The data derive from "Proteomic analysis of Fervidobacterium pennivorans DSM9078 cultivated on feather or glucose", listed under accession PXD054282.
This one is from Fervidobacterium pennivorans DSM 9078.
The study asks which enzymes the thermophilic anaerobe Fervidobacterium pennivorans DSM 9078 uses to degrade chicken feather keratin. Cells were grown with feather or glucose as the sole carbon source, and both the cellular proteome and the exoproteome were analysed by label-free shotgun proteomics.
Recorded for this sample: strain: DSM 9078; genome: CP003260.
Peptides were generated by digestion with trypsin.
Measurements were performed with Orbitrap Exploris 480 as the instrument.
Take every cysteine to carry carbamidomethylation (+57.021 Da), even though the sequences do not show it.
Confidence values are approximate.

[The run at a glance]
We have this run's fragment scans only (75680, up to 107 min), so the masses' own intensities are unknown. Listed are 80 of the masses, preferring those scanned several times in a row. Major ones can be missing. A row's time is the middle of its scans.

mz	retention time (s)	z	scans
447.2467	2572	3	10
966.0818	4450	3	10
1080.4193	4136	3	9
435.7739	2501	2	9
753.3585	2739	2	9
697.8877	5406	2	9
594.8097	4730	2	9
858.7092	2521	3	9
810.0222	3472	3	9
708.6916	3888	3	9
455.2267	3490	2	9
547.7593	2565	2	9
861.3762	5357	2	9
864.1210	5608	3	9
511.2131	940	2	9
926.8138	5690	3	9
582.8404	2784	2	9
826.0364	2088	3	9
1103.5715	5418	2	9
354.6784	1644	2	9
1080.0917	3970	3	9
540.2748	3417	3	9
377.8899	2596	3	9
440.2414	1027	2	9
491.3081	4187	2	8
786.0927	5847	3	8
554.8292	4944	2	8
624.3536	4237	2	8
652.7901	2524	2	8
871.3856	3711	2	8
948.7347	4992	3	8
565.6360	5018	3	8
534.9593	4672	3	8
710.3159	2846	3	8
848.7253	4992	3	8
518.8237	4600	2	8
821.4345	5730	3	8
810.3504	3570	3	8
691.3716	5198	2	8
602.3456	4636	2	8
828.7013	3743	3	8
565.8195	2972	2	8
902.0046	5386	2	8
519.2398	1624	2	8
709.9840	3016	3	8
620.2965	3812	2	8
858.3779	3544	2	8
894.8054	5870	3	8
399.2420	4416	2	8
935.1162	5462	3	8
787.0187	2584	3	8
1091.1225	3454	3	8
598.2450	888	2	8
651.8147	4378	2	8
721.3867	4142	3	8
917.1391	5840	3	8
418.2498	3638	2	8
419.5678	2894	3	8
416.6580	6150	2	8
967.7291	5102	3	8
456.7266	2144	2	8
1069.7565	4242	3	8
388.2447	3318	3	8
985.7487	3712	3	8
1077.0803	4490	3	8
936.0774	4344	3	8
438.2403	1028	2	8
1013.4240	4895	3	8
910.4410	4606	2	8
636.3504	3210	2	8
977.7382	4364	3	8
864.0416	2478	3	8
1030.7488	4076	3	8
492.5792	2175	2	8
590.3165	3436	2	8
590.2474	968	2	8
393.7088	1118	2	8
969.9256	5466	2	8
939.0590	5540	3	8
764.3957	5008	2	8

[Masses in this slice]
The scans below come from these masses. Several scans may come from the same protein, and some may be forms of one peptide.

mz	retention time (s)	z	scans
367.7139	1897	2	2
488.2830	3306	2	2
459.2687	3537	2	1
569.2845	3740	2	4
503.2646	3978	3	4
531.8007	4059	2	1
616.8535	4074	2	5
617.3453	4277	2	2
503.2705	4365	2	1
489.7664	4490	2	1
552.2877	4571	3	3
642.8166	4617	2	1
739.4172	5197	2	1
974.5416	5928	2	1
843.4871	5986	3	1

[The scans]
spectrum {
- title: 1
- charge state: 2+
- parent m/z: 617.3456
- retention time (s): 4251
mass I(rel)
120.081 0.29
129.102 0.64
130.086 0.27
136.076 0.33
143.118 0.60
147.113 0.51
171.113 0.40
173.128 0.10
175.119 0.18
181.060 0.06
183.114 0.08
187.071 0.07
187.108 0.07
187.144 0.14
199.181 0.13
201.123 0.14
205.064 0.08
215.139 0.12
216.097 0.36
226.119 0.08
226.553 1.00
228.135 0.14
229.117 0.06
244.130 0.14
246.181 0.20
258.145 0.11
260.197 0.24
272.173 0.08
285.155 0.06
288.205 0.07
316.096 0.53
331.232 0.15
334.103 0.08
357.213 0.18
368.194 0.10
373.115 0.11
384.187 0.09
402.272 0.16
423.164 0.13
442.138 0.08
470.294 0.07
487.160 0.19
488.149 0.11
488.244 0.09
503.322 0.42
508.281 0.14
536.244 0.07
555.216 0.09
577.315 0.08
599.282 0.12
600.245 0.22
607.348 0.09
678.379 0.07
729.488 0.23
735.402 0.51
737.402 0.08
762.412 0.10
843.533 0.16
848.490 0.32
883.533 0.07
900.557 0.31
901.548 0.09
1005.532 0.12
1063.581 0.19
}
Best hit: AVSQLGAVFN(deam)VK, very high, 98%
Protein: ABC-type Fe3+-hydroxamate transport system, periplasmic component (Ferpe_0795, H9UBL8)
Marked peaks: 120.08 [imm(F)] | 129.10 [y1-H2O] | 130.09 [y1-NH3] | 143.12 [a2] | 147.11 [y1] | 171.11 [b2] | 228.14 [internal-GAV] | 246.18 [y2] | 258.15 [b3] | 368.19 [b4-H2O] | 508.28 [y4] | 607.35 [y5] | 678.38 [y6] | 735.40 [y7] | 848.49 [y8] | 1063.58 [y10]

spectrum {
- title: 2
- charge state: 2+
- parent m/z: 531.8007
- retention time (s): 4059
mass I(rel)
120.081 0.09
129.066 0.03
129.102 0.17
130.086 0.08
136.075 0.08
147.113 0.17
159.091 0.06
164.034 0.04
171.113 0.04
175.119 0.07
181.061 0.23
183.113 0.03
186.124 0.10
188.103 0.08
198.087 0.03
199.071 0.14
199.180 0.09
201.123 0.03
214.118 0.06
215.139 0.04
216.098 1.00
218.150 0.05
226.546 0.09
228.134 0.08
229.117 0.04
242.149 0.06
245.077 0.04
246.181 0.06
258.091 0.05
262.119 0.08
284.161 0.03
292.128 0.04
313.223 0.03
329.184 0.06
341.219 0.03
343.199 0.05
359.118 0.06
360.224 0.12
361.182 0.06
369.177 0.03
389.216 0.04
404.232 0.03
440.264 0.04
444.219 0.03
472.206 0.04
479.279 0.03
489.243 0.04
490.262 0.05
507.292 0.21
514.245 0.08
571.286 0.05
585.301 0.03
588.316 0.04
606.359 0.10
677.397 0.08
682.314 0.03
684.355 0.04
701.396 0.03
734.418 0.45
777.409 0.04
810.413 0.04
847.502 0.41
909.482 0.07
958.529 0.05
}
Relative to scan 1, the neutral mass is about 171.09 Da lighter. Recurring here: that scan's y1 and y2. Shifted by that mass: scan 1's y6 to 507.29 (y4 here), y8 to 677.40 (y6 here).
Best hit: SQLGAVFNVK, very high, 99%
Protein: ABC-type Fe3+-hydroxamate transport system, periplasmic component (Ferpe_0795, H9UBL8)
Marked peaks: 120.08 [imm(F)] | 129.07 [internal-GA] | 129.10 [y1-H2O] | 130.09 [y1-NH3] | 147.11 [y1] | 171.11 [internal-LG] | 186.12 [internal-NV-CO] | 188.10 [a2] | 198.09 [b2-H2O] | 199.07 [b2-NH3] | 214.12 [internal-NV] | 216.10 [b2] | 228.13 [internal-GAV] | 242.15 [internal-QL] | 246.18 [y2] | 262.12 [internal-FN] | 329.18 [b3] | 341.22 [internal-LGAV] | 343.20 [y3-NH3] | 360.22 [y3] | 369.18 [b4-NH3] | 490.26 [y4-NH3] | 507.29 [y4] | 606.36 [y5] | 677.40 [y6] | 734.42 [y7] | 847.50 [y8] | 958.53 [y9-NH3]

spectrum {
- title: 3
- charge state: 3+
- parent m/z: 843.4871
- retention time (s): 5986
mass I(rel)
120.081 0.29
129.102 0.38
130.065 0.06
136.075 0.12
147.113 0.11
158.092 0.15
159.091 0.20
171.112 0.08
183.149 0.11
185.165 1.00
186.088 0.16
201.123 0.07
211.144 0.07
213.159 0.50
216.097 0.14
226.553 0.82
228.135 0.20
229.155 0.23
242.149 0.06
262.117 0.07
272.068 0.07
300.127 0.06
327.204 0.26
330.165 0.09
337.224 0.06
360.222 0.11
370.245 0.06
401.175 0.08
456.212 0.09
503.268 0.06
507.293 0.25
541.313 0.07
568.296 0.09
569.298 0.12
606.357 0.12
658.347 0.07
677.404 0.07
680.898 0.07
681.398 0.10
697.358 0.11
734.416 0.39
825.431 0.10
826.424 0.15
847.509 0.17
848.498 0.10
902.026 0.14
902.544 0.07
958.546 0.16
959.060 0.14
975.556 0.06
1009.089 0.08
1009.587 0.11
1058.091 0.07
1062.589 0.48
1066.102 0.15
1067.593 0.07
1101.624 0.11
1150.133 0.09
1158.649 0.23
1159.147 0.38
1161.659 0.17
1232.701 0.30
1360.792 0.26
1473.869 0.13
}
Compared with scan 2, the neutral mass is about 1465.85 Da heavier. The peaks in common include that scan's y1, y3, y4, y5, y6, y7 and y8.
Best hit: VLNANTLTDIIKAVSQLGAVFNVK, very high, 99%
Protein: ABC-type Fe3+-hydroxamate transport system, periplasmic component (Ferpe_0795, H9UBL8)
Marked peaks: 120.08 [imm(F)] | 129.10 [y1-H2O] | 147.11 [y1] | 158.09 [internal-NA-CO] | 171.11 [internal-AV] | 185.17 [a2] | 186.09 [internal-NA] | 213.16 [b2] | 216.10 [internal-NT] | 228.14 [internal-LN] | 229.16 [y2-NH3] | 242.15 [internal-QL] | 262.12 [internal-FN] | 300.13 [internal-NAN] | 327.20 [b3] | 330.17 [internal-LTD] | 360.22 [y3] | 401.18 [internal-NANT] | 507.29 [y4] | 606.36 [y5] | 677.40 [y6] | 680.90 [y13^2+] | 681.40 [y13^2+ isotope] | 734.42 [y7] | 847.51 [y8] | 902.03 [y17^2+] | 958.55 [y18^2+] | 975.56 [y9] | 1009.09 [y19^2+] | 1009.59 [y19^2+ isotope] | 1062.59 [y10] | 1066.10 [y20^2+] | 1101.62 [y21^2+] | 1150.13 [y22-NH3^2+] | 1158.65 [y22^2+] | 1159.15 [y22^2+ isotope] | 1161.66 [y11] | 1232.70 [y12] | 1360.79 [y13] | 1473.87 [y14]

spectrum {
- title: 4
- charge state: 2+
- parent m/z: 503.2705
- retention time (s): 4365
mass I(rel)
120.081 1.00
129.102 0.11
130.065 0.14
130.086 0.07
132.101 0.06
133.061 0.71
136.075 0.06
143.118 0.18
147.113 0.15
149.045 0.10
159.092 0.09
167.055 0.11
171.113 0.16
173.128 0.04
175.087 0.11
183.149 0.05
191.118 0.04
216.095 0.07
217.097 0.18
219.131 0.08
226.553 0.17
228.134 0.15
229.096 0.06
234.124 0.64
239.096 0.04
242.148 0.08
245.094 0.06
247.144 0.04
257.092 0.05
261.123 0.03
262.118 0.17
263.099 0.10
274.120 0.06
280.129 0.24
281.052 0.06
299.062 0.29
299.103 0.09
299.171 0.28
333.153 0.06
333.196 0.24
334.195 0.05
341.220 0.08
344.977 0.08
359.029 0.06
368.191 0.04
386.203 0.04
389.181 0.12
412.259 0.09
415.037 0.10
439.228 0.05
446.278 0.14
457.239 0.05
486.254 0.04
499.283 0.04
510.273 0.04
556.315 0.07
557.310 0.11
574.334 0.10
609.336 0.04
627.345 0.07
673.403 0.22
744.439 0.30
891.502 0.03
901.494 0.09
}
Best hit: AVSQLGAVFN, very high, 98%
Protein: ABC-type Fe3+-hydroxamate transport system, periplasmic component (Ferpe_0795, H9UBL8)
Marked peaks: 120.08 [imm(F)] | 133.06 [y1] | 143.12 [a2] | 171.11 [b2] | 228.13 [internal-GAV] | 242.15 [internal-LGA] | 262.12 [y2-H2O] | 263.10 [y2-NH3] | 280.13 [y2] | 299.17 [internal-QLG] | 341.22 [internal-LGAV] | 368.19 [b4-H2O] | 386.20 [b4] | 499.28 [b5] | 609.34 [b7-H2O] | 627.35 [b7]

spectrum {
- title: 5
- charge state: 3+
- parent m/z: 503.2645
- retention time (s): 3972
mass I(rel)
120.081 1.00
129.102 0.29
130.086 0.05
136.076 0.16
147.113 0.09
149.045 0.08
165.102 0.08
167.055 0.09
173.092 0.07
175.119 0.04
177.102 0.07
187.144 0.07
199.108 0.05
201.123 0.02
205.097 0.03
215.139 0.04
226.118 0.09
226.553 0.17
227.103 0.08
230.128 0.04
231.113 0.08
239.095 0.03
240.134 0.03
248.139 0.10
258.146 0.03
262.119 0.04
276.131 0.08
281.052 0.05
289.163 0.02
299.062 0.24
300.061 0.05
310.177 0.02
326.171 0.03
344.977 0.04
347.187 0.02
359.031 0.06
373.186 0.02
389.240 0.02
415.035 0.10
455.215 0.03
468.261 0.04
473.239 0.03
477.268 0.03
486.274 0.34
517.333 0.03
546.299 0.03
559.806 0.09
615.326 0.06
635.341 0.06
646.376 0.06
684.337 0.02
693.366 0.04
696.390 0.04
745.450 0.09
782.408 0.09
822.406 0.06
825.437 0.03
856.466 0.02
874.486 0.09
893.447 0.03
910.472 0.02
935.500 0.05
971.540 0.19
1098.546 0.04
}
Best hit: GGFQFPEVEKLEK, very high, 99%
Protein: ABC-type Fe3+-hydroxamate transport system, periplasmic component (Ferpe_0795, H9UBL8)
Marked peaks: 120.08 [imm(F)] | 129.10 [y1-H2O] | 130.09 [y1-NH3] | 147.11 [y1] | 177.10 [internal-GF-CO] | 199.11 [internal-PE-CO] | 205.10 [internal-GF] | 227.10 [internal-PE] | 258.15 [y2-H2O] | 262.12 [b3] | 326.17 [internal-PEV] | 373.19 [internal-QFP] | 389.24 [y3] | 455.22 [internal-PEVE] | 473.24 [internal-FPEV] | 477.27 [y8-H2O^2+] | 486.27 [y8^2+] | 517.33 [y4] | 559.81 [y9^2+] | 615.33 [y10-NH3^2+] | 646.38 [y5] | 696.39 [internal-PEVEKL] | 745.45 [y6] | 874.49 [y7] | 971.54 [y8]

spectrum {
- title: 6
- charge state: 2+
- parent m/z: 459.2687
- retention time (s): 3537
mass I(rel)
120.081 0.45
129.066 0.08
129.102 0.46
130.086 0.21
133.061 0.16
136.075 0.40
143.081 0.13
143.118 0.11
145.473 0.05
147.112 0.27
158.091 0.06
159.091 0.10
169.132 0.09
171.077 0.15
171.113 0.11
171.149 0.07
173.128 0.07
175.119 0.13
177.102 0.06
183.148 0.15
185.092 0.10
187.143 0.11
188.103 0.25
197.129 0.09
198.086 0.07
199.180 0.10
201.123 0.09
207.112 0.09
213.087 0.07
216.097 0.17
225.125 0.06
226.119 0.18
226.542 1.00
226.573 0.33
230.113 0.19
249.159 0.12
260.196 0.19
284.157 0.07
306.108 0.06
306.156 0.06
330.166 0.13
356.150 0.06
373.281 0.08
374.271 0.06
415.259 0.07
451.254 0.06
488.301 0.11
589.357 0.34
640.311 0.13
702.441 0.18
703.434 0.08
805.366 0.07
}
Best hit: NTLTDIIK, very high, 99%
Protein: ABC-type Fe3+-hydroxamate transport system, periplasmic component (Ferpe_0795, H9UBL8)
Marked peaks: 129.10 [y1-H2O] | 130.09 [y1-NH3] | 147.11 [y1] | 188.10 [a2] | 198.09 [b2-H2O] | 216.10 [b2] | 260.20 [y2] | 330.17 [internal-LTD] | 373.28 [y3] | 488.30 [y4] | 589.36 [y5] | 702.44 [y6]

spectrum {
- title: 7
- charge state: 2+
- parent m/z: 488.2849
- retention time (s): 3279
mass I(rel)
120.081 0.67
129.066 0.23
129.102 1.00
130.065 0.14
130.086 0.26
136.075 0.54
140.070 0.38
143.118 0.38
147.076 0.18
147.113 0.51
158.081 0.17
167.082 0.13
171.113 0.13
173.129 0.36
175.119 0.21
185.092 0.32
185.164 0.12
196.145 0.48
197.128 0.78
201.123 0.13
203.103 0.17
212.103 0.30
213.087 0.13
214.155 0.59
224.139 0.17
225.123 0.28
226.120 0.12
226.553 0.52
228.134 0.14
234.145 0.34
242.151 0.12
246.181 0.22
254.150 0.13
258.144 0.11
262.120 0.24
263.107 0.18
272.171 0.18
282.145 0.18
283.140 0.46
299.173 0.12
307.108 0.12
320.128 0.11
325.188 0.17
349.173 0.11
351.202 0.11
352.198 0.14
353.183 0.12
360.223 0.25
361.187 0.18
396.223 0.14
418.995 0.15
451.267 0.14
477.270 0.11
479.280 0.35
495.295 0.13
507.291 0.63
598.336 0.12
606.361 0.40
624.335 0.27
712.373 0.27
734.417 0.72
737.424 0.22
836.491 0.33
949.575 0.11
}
Relative to scan 2, this peptide measures about 87.03 Da lighter. Shared peaks include that scan's y1, y2, y3, y4, y5 and y7. Moved by the same mass: that scan's b3 to 242.15 (b2 here).
Best hit: QLGAVFNVK, very high, 99%
Protein: ABC-type Fe3+-hydroxamate transport system, periplasmic component (Ferpe_0795, H9UBL8)
Marked peaks: 120.08 [imm(F)] | 129.10 [y1-H2O] | 130.09 [y1-NH3] | 147.11 [y1] | 214.16 [a2] | 224.14 [b2-H2O] | 225.12 [b2-NH3] | 228.13 [internal-GAV] | 242.15 [b2] | 246.18 [y2] | 254.15 [y4^2+] | 282.15 [b3-NH3] | 299.17 [b3] | 352.20 [b4-H2O] | 353.18 [b4-NH3] | 360.22 [y3] | 361.19 [internal-VFN] | 451.27 [b5-H2O] | 479.28 [precursor-H2O^2+] | 507.29 [y4] | 598.34 [b6-H2O] | 606.36 [y5] | 712.37 [b7-H2O] | 734.42 [y7]

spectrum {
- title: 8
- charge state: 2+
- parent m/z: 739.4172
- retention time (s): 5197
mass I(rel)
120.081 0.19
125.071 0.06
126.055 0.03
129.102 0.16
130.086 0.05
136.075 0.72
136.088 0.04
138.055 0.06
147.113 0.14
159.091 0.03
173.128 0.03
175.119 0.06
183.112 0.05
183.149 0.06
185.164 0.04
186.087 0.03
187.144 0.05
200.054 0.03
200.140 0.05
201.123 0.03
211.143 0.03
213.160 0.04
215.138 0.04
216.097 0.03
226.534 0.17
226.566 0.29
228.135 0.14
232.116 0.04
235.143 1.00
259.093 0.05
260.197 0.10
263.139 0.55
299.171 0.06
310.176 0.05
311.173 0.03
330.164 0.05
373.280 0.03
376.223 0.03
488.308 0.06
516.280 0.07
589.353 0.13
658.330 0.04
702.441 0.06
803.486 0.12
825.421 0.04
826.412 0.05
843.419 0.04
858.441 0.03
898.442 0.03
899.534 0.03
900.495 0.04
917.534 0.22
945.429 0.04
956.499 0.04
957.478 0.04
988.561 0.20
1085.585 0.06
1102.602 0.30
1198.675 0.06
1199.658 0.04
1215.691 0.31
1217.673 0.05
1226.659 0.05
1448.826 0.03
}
Against scan 6, this peptide measures about 560.30 Da heavier. Shared peaks include that scan's y1, y2, y3, y4, y5 and y6.
Best hit: YVLNANTLTDIIK, very high, 99%
Protein: ABC-type Fe3+-hydroxamate transport system, periplasmic component (Ferpe_0795, H9UBL8)
Marked peaks: 129.10 [y1-H2O] | 130.09 [y1-NH3] | 136.08 [imm(Y)] | 147.11 [y1] | 185.16 [internal-VL-CO] | 186.09 [internal-NA] | 187.14 [internal-TL-CO] | 200.14 [internal-LN-CO] | 213.16 [internal-VL] | 215.14 [internal-TL] | 216.10 [internal-NT] | 228.14 [internal-LN] | 235.14 [a2] | 260.20 [y2] | 263.14 [b2] | 299.17 [internal-LNA] | 330.16 [internal-LTD] | 373.28 [y3] | 376.22 [b3] | 488.31 [y4] | 589.35 [y5] | 702.44 [y6] | 803.49 [y7] | 900.50 [y8-NH3] | 917.53 [y8] | 988.56 [y9] | 1085.59 [y10-NH3] | 1102.60 [y10] | 1198.68 [y11-NH3] | 1215.69 [y11]

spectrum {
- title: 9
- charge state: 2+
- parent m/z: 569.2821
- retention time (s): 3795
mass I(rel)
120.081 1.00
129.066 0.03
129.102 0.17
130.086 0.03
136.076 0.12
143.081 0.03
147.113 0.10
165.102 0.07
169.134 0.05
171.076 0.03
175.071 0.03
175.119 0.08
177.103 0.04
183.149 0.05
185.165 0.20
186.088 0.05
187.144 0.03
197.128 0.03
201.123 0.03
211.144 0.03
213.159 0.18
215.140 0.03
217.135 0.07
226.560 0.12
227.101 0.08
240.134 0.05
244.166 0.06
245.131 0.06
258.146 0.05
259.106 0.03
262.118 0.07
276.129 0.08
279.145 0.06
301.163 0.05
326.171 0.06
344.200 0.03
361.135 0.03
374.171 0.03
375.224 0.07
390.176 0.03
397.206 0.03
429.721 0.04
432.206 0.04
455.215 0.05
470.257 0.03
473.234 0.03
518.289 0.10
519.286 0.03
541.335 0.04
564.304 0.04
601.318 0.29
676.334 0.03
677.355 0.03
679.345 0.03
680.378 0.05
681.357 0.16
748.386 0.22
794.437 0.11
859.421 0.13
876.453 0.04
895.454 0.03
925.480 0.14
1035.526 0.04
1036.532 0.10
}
Against scan 5, this peptide measures about 370.22 Da lighter. Recurring here: scan 5's b3 and y1. Moved by the same mass, divided by the ion's charge: that scan's y6 to 375.22 (y3 here), y8 to 601.32 (y5 here), y8^2+ to 301.16 (y5^2+ here).
Best hit: GGFQFPEVEK, very high, 99%
Protein: ABC-type Fe3+-hydroxamate transport system, periplasmic component (Ferpe_0795, H9UBL8)
Marked peaks: 120.08 [imm(F)] | 129.10 [y1-H2O] | 130.09 [y1-NH3] | 147.11 [y1] | 227.10 [internal-PE] | 258.15 [y2-H2O] | 262.12 [b3] | 301.16 [y5^2+] | 326.17 [internal-PEV] | 374.17 [internal-FPE] | 375.22 [y3] | 390.18 [b4] | 429.72 [y7-H2O^2+] | 455.22 [internal-PEVE] | 601.32 [y5] | 748.39 [y6] | 859.42 [y7-NH3] | 876.45 [y7]

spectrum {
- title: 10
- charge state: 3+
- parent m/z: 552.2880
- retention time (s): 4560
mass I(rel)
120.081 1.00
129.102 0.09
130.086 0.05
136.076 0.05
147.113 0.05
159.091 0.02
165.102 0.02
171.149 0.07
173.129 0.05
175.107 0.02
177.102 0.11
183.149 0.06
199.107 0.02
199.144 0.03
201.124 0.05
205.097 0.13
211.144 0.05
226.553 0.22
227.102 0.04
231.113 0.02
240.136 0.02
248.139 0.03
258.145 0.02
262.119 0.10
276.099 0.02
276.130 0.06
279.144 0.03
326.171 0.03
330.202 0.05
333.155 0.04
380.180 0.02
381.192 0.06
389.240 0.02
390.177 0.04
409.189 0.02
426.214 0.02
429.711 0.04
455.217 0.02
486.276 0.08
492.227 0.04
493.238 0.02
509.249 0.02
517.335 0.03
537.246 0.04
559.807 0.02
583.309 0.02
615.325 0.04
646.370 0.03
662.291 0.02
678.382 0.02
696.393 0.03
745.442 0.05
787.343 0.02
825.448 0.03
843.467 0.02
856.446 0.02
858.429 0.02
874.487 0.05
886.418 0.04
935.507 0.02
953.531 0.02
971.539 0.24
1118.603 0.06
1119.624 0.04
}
Relative to scan 5, the neutral mass is about 147.07 Da heavier. Recurring here: scan 5's y3, y4, y5, y6, y7, y8, y8^2+ and y9^2+. Moved by the same mass: that scan's b3 to 409.19 (b4 here).
Best hit: FGGFQFPEVEKLEK, very high, 99%
Protein: ABC-type Fe3+-hydroxamate transport system, periplasmic component (Ferpe_0795, H9UBL8)
Marked peaks: 120.08 [imm(F)] | 129.10 [y1-H2O] | 130.09 [y1-NH3] | 147.11 [y1] | 177.10 [a2] | 199.11 [internal-PE-CO] | 205.10 [b2] | 227.10 [internal-PE] | 258.15 [y2-H2O] | 262.12 [b3] | 326.17 [internal-PEV] | 333.16 [internal-GFQ] | 381.19 [a4] | 389.24 [y3] | 390.18 [internal-GGFQ] | 409.19 [b4] | 455.22 [internal-PEVE] | 486.28 [y8^2+] | 509.25 [a5] | 517.34 [y4] | 537.25 [b5] | 559.81 [y9^2+] | 583.31 [internal-PEVEK] | 615.33 [y10-NH3^2+] | 646.37 [y5] | 696.39 [internal-PEVEKL] | 745.44 [y6] | 874.49 [y7] | 953.53 [y8-H2O] | 971.54 [y8] | 1118.60 [y9]

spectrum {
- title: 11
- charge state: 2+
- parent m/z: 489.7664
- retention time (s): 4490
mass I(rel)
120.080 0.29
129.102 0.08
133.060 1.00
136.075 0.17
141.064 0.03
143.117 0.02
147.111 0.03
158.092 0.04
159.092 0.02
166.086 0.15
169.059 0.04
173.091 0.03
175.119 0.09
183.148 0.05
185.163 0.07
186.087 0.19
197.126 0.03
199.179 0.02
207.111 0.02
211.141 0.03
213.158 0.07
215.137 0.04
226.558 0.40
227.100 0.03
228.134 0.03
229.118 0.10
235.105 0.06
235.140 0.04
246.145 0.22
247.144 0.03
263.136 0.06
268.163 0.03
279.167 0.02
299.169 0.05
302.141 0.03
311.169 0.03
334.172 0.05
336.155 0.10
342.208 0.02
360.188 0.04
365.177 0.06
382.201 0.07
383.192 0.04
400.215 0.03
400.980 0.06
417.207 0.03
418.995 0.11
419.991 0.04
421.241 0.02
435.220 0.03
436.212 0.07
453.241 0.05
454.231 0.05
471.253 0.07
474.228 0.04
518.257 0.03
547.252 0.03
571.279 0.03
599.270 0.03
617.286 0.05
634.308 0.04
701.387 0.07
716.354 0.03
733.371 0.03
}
Best hit: ANLTAYVLN, very high, 99%
Protein: ABC-type Fe3+-hydroxamate transport system, periplasmic component (Ferpe_0795, H9UBL8)
Marked peaks: 133.06 [y1] | 136.08 [imm(Y)] | 158.09 [a2] | 169.06 [b2-NH3] | 173.09 [internal-TA] | 185.16 [internal-VL-CO] | 186.09 [b2] | 197.13 [internal-LT-H2O] | 207.11 [internal-AY-CO] | 213.16 [internal-VL] | 215.14 [internal-LT] | 228.13 [y2-H2O] | 229.12 [y2-NH3] | 235.11 [internal-AY] | 235.14 [internal-YV-CO] | 246.15 [y2] | 263.14 [internal-YV] | 299.17 [b3] | 334.17 [internal-AYV] | 336.16 [internal-TAY] | 382.20 [b4-H2O] | 383.19 [b4-NH3] | 400.22 [b4] | 435.22 [internal-TAYV] | 453.24 [b5-H2O] | 454.23 [b5-NH3] | 471.25 [b5] | 617.29 [b6-NH3] | 634.31 [b6] | 716.35 [b7-NH3] | 733.37 [b7]

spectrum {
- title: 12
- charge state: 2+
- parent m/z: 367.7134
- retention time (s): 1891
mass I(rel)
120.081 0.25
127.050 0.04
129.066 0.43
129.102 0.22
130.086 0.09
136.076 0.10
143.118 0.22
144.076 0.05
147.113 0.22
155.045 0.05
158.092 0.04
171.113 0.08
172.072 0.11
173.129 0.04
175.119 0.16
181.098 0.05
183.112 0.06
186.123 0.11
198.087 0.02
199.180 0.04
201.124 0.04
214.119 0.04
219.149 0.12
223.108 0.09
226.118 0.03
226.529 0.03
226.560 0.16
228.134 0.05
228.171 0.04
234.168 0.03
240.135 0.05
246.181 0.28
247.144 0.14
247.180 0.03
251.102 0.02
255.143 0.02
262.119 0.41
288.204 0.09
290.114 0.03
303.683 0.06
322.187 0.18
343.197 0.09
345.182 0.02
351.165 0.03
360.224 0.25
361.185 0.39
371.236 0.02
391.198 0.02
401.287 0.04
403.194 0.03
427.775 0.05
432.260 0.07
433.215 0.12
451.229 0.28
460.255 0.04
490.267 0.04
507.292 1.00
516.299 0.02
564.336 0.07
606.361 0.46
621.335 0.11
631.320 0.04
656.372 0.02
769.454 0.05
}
Relative to scan 7, the neutral mass is about 241.14 Da lighter. Recurring here: scan 7's y1, y2, y3, y4 and y5.
Best hit: GAVFNVK, very high, 99%
Protein: ABC-type Fe3+-hydroxamate transport system, periplasmic component (Ferpe_0795, H9UBL8)
Marked peaks: 120.08 [imm(F)] | 129.07 [b2] | 129.10 [y1-H2O] | 130.09 [y1-NH3] | 143.12 [internal-AV-CO] | 147.11 [y1] | 171.11 [internal-AV] | 186.12 [internal-NV-CO] | 214.12 [internal-NV] | 219.15 [internal-VF-CO] | 228.13 [b3] | 228.17 [y2-H2O] | 246.18 [y2] | 247.14 [internal-VF] | 262.12 [internal-FN] | 303.68 [y5^2+] | 343.20 [y3-NH3] | 360.22 [y3] | 361.19 [internal-VFN] | 460.26 [internal-VFNV] | 490.27 [y4-NH3] | 507.29 [y4] | 606.36 [y5]

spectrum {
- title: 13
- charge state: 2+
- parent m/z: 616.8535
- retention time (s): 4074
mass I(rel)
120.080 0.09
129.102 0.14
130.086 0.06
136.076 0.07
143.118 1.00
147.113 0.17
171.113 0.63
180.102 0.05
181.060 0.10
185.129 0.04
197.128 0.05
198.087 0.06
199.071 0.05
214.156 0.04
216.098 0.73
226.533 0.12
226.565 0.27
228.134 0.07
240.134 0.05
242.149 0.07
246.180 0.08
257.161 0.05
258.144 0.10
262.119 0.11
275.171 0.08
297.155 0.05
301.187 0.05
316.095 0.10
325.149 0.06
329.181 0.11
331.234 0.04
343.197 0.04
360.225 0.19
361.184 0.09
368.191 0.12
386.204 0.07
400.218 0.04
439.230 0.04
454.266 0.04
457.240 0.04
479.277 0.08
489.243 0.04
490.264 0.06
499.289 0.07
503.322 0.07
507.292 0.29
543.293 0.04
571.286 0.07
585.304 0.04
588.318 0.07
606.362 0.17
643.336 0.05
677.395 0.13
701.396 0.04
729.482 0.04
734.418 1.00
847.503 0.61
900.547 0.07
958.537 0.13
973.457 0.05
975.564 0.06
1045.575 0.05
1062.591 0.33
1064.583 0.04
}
Against scan 1, the neutral mass is about 0.98 Da lighter. Shared peaks include scan 1's b2, b3, y1 and y2. Moved by the same mass: scan 1's y4 to 507.29, y5 to 606.36, y6 to 677.40, y7 to 734.42, y8 to 847.50.
Best hit: AVSQLGAVFNVK, very high, 99%
Protein: ABC-type Fe3+-hydroxamate transport system, periplasmic component (Ferpe_0795, H9UBL8)
Marked peaks: 120.08 [imm(F)] | 129.10 [y1-H2O] | 130.09 [y1-NH3] | 143.12 [a2] | 147.11 [y1] | 171.11 [b2] | 198.09 [internal-SQ-H2O] | 214.16 [internal-QL-CO] | 216.10 [internal-SQ] | 228.13 [internal-GAV] | 240.13 [b3-H2O] | 242.15 [internal-QL] | 246.18 [y2] | 258.14 [b3] | 262.12 [internal-FN] | 329.18 [internal-SQL] | 343.20 [y3-NH3] | 360.23 [y3] | 361.18 [internal-VFN] | 368.19 [b4-H2O] | 386.20 [b4] | 490.26 [y4-NH3] | 499.29 [b5] | 507.29 [y4] | 606.36 [y5] | 677.40 [y6] | 734.42 [y7] | 847.50 [y8] | 958.54 [y9-NH3] | 975.56 [y9] | 1045.58 [y10-NH3] | 1062.59 [y10]
Probably co-isolated: EGM(ox)GNIITAALK [z=2] - 331.23 [y3] | 503.32 [y5] | 729.48 [y7] | 900.55 [y9]

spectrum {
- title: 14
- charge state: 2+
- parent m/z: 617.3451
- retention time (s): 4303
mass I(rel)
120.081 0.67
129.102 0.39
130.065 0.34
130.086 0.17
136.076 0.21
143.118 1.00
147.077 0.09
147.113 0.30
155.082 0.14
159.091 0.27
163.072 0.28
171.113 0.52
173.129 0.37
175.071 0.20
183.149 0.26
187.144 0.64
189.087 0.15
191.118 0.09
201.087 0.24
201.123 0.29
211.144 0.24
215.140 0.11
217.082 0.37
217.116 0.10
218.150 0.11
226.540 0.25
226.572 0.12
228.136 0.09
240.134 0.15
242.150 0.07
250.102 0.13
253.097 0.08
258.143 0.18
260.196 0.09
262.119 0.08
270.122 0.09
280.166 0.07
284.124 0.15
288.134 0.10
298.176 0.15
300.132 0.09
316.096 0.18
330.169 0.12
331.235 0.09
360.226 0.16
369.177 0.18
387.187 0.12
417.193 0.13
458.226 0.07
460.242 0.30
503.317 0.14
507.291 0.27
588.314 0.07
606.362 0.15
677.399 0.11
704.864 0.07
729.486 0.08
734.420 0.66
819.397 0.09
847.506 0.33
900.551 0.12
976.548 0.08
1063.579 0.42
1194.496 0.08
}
The same precursor as scan 1. A modification may sit on another residue here, which would move the fragments between the two sites. The peaks in common include that scan's b2, b3, y1 and y10.
Best hit: AVSQ(deam)LGAVFNVK, very high, 99%
Protein: ABC-type Fe3+-hydroxamate transport system, periplasmic component (Ferpe_0795, H9UBL8)
Marked peaks: 120.08 [imm(F)] | 129.10 [y1-H2O] | 130.09 [y1-NH3] | 143.12 [a2] | 147.11 [y1] | 171.11 [b2] | 189.09 [internal-SQ(deam)-CO] | 217.08 [internal-SQ(deam)] | 228.14 [internal-GAV] | 240.13 [b3-H2O] | 242.15 [internal-LGA] | 258.14 [b3] | 262.12 [internal-FN] | 360.23 [y3] | 369.18 [b4-H2O] | 387.19 [b4] | 507.29 [y4] | 606.36 [y5] | 677.40 [y6] | 734.42 [y7] | 847.51 [y8] | 976.55 [y9] | 1063.58 [y10]

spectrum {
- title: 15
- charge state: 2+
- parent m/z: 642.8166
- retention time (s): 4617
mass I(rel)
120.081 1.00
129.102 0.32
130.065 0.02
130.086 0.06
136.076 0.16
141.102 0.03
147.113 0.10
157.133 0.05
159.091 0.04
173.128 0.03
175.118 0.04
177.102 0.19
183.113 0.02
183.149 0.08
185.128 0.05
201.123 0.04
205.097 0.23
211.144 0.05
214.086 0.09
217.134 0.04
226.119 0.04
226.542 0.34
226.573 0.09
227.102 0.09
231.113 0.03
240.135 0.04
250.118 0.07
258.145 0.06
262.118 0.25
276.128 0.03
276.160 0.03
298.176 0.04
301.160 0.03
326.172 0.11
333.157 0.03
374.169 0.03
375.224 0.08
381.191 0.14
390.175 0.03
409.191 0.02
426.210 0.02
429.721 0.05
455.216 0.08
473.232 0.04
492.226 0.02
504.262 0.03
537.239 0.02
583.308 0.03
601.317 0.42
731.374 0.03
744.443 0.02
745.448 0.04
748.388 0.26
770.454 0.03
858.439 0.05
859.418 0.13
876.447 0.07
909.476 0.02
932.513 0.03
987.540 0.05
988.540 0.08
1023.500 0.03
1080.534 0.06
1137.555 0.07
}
Against scan 9, the neutral mass is about 147.07 Da heavier. Shared peaks include scan 9's y1, y3, y5, y5^2+, y6 and y7. Moved by the same mass: that scan's b3 to 409.19 (b4 here), b4 to 537.24 (b5 here).
Best hit: FGGFQFPEVEK, very high, 99%
Protein: ABC-type Fe3+-hydroxamate transport system, periplasmic component (Ferpe_0795, H9UBL8)
Marked peaks: 120.08 [imm(F)] | 129.10 [y1-H2O] | 130.09 [y1-NH3] | 147.11 [y1] | 177.10 [a2] | 205.10 [b2] | 227.10 [internal-PE] | 258.15 [y2-H2O] | 262.12 [b3] | 301.16 [y5^2+] | 326.17 [internal-PEV] | 333.16 [internal-GFQ] | 374.17 [internal-FPE] | 375.22 [y3] | 381.19 [a4] | 390.18 [internal-GGFQ] | 409.19 [b4] | 429.72 [y7-H2O^2+] | 455.22 [internal-PEVE] | 504.26 [y4] | 537.24 [b5] | 583.31 [y5-H2O] | 601.32 [y5] | 748.39 [y6] | 858.44 [y7-H2O] | 859.42 [y7-NH3] | 876.45 [y7] | 1023.50 [y8] | 1080.53 [y9] | 1137.56 [y10]

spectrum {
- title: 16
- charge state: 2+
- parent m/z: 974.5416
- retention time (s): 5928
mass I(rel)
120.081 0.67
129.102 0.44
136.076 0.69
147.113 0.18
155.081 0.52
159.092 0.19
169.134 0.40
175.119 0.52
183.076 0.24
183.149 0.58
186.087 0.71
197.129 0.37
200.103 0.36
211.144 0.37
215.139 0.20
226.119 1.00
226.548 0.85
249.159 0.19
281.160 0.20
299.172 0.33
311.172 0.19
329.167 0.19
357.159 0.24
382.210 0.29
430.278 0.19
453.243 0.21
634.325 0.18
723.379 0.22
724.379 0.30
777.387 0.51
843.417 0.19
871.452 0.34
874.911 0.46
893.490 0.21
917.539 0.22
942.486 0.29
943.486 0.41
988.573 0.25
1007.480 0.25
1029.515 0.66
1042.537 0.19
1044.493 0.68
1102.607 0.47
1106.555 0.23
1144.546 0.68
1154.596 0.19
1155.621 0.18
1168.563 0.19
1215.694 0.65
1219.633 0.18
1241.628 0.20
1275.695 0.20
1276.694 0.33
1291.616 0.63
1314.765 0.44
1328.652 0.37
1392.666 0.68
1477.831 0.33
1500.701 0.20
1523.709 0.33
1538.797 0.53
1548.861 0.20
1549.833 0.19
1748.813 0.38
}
Compared with scan 8, the neutral mass is about 470.25 Da heavier. Recurring here: scan 8's y1, y8, y9, y10 and y11.
Best hit: ANLTAYVLNANTLTDIIK, very high, 99%
Protein: ABC-type Fe3+-hydroxamate transport system, periplasmic component (Ferpe_0795, H9UBL8)
Marked peaks: 129.10 [y1-H2O] | 136.08 [imm(Y)] | 147.11 [y1] | 186.09 [b2] | 281.16 [b3-H2O] | 299.17 [b3] | 382.21 [b4-H2O] | 453.24 [b5-H2O] | 634.33 [b6] | 917.54 [y8] | 942.49 [b9-H2O] | 943.49 [b9-NH3] | 988.57 [y9] | 1102.61 [y10] | 1215.69 [y11] | 1314.77 [y12] | 1477.83 [y13] | 1548.86 [y14]

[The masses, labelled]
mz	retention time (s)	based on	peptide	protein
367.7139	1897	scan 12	GAVFNVK	ABC-type Fe3+-hydroxamate transport system, periplasmic component (H9UBL8)
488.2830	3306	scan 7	QLGAVFNVK	ABC-type Fe3+-hydroxamate transport system, periplasmic component (H9UBL8)
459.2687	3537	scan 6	NTLTDIIK	ABC-type Fe3+-hydroxamate transport system, periplasmic component (H9UBL8)
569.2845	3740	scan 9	GGFQFPEVEK	ABC-type Fe3+-hydroxamate transport system, periplasmic component (H9UBL8)
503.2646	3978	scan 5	GGFQFPEVEKLEK	ABC-type Fe3+-hydroxamate transport system, periplasmic component (H9UBL8)
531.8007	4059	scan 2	SQLGAVFNVK	ABC-type Fe3+-hydroxamate transport system, periplasmic component (H9UBL8)
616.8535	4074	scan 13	AVSQLGAVFNVK	ABC-type Fe3+-hydroxamate transport system, periplasmic component (H9UBL8)
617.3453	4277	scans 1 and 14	AVSQ(deam)LGAVFNVK	ABC-type Fe3+-hydroxamate transport system, periplasmic component (H9UBL8)
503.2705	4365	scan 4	AVSQLGAVFN	ABC-type Fe3+-hydroxamate transport system, periplasmic component (H9UBL8)
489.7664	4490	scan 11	ANLTAYVLN	ABC-type Fe3+-hydroxamate transport system, periplasmic component (H9UBL8)
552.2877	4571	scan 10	FGGFQFPEVEKLEK	ABC-type Fe3+-hydroxamate transport system, periplasmic component (H9UBL8)
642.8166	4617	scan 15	FGGFQFPEVEK	ABC-type Fe3+-hydroxamate transport system, periplasmic component (H9UBL8)
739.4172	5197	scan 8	YVLNANTLTDIIK	ABC-type Fe3+-hydroxamate transport system, periplasmic component (H9UBL8)
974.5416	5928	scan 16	ANLTAYVLNANTLTDIIK	ABC-type Fe3+-hydroxamate transport system, periplasmic component (H9UBL8)
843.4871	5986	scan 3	VLNANTLTDIIKAVSQLGAVFNVK	ABC-type Fe3+-hydroxamate transport system, periplasmic component (H9UBL8)

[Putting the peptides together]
- Scans 1, 2, 3, 4, 5, 6, 7, 8, 9, 10, 11, 12, 13, 14, 15 and 16: 14 peptides of ABC-type Fe3+-hydroxamate transport system, periplasmic component (Ferpe_0795, H9UBL8). These scans cover residues 104-147 of its 302 residues.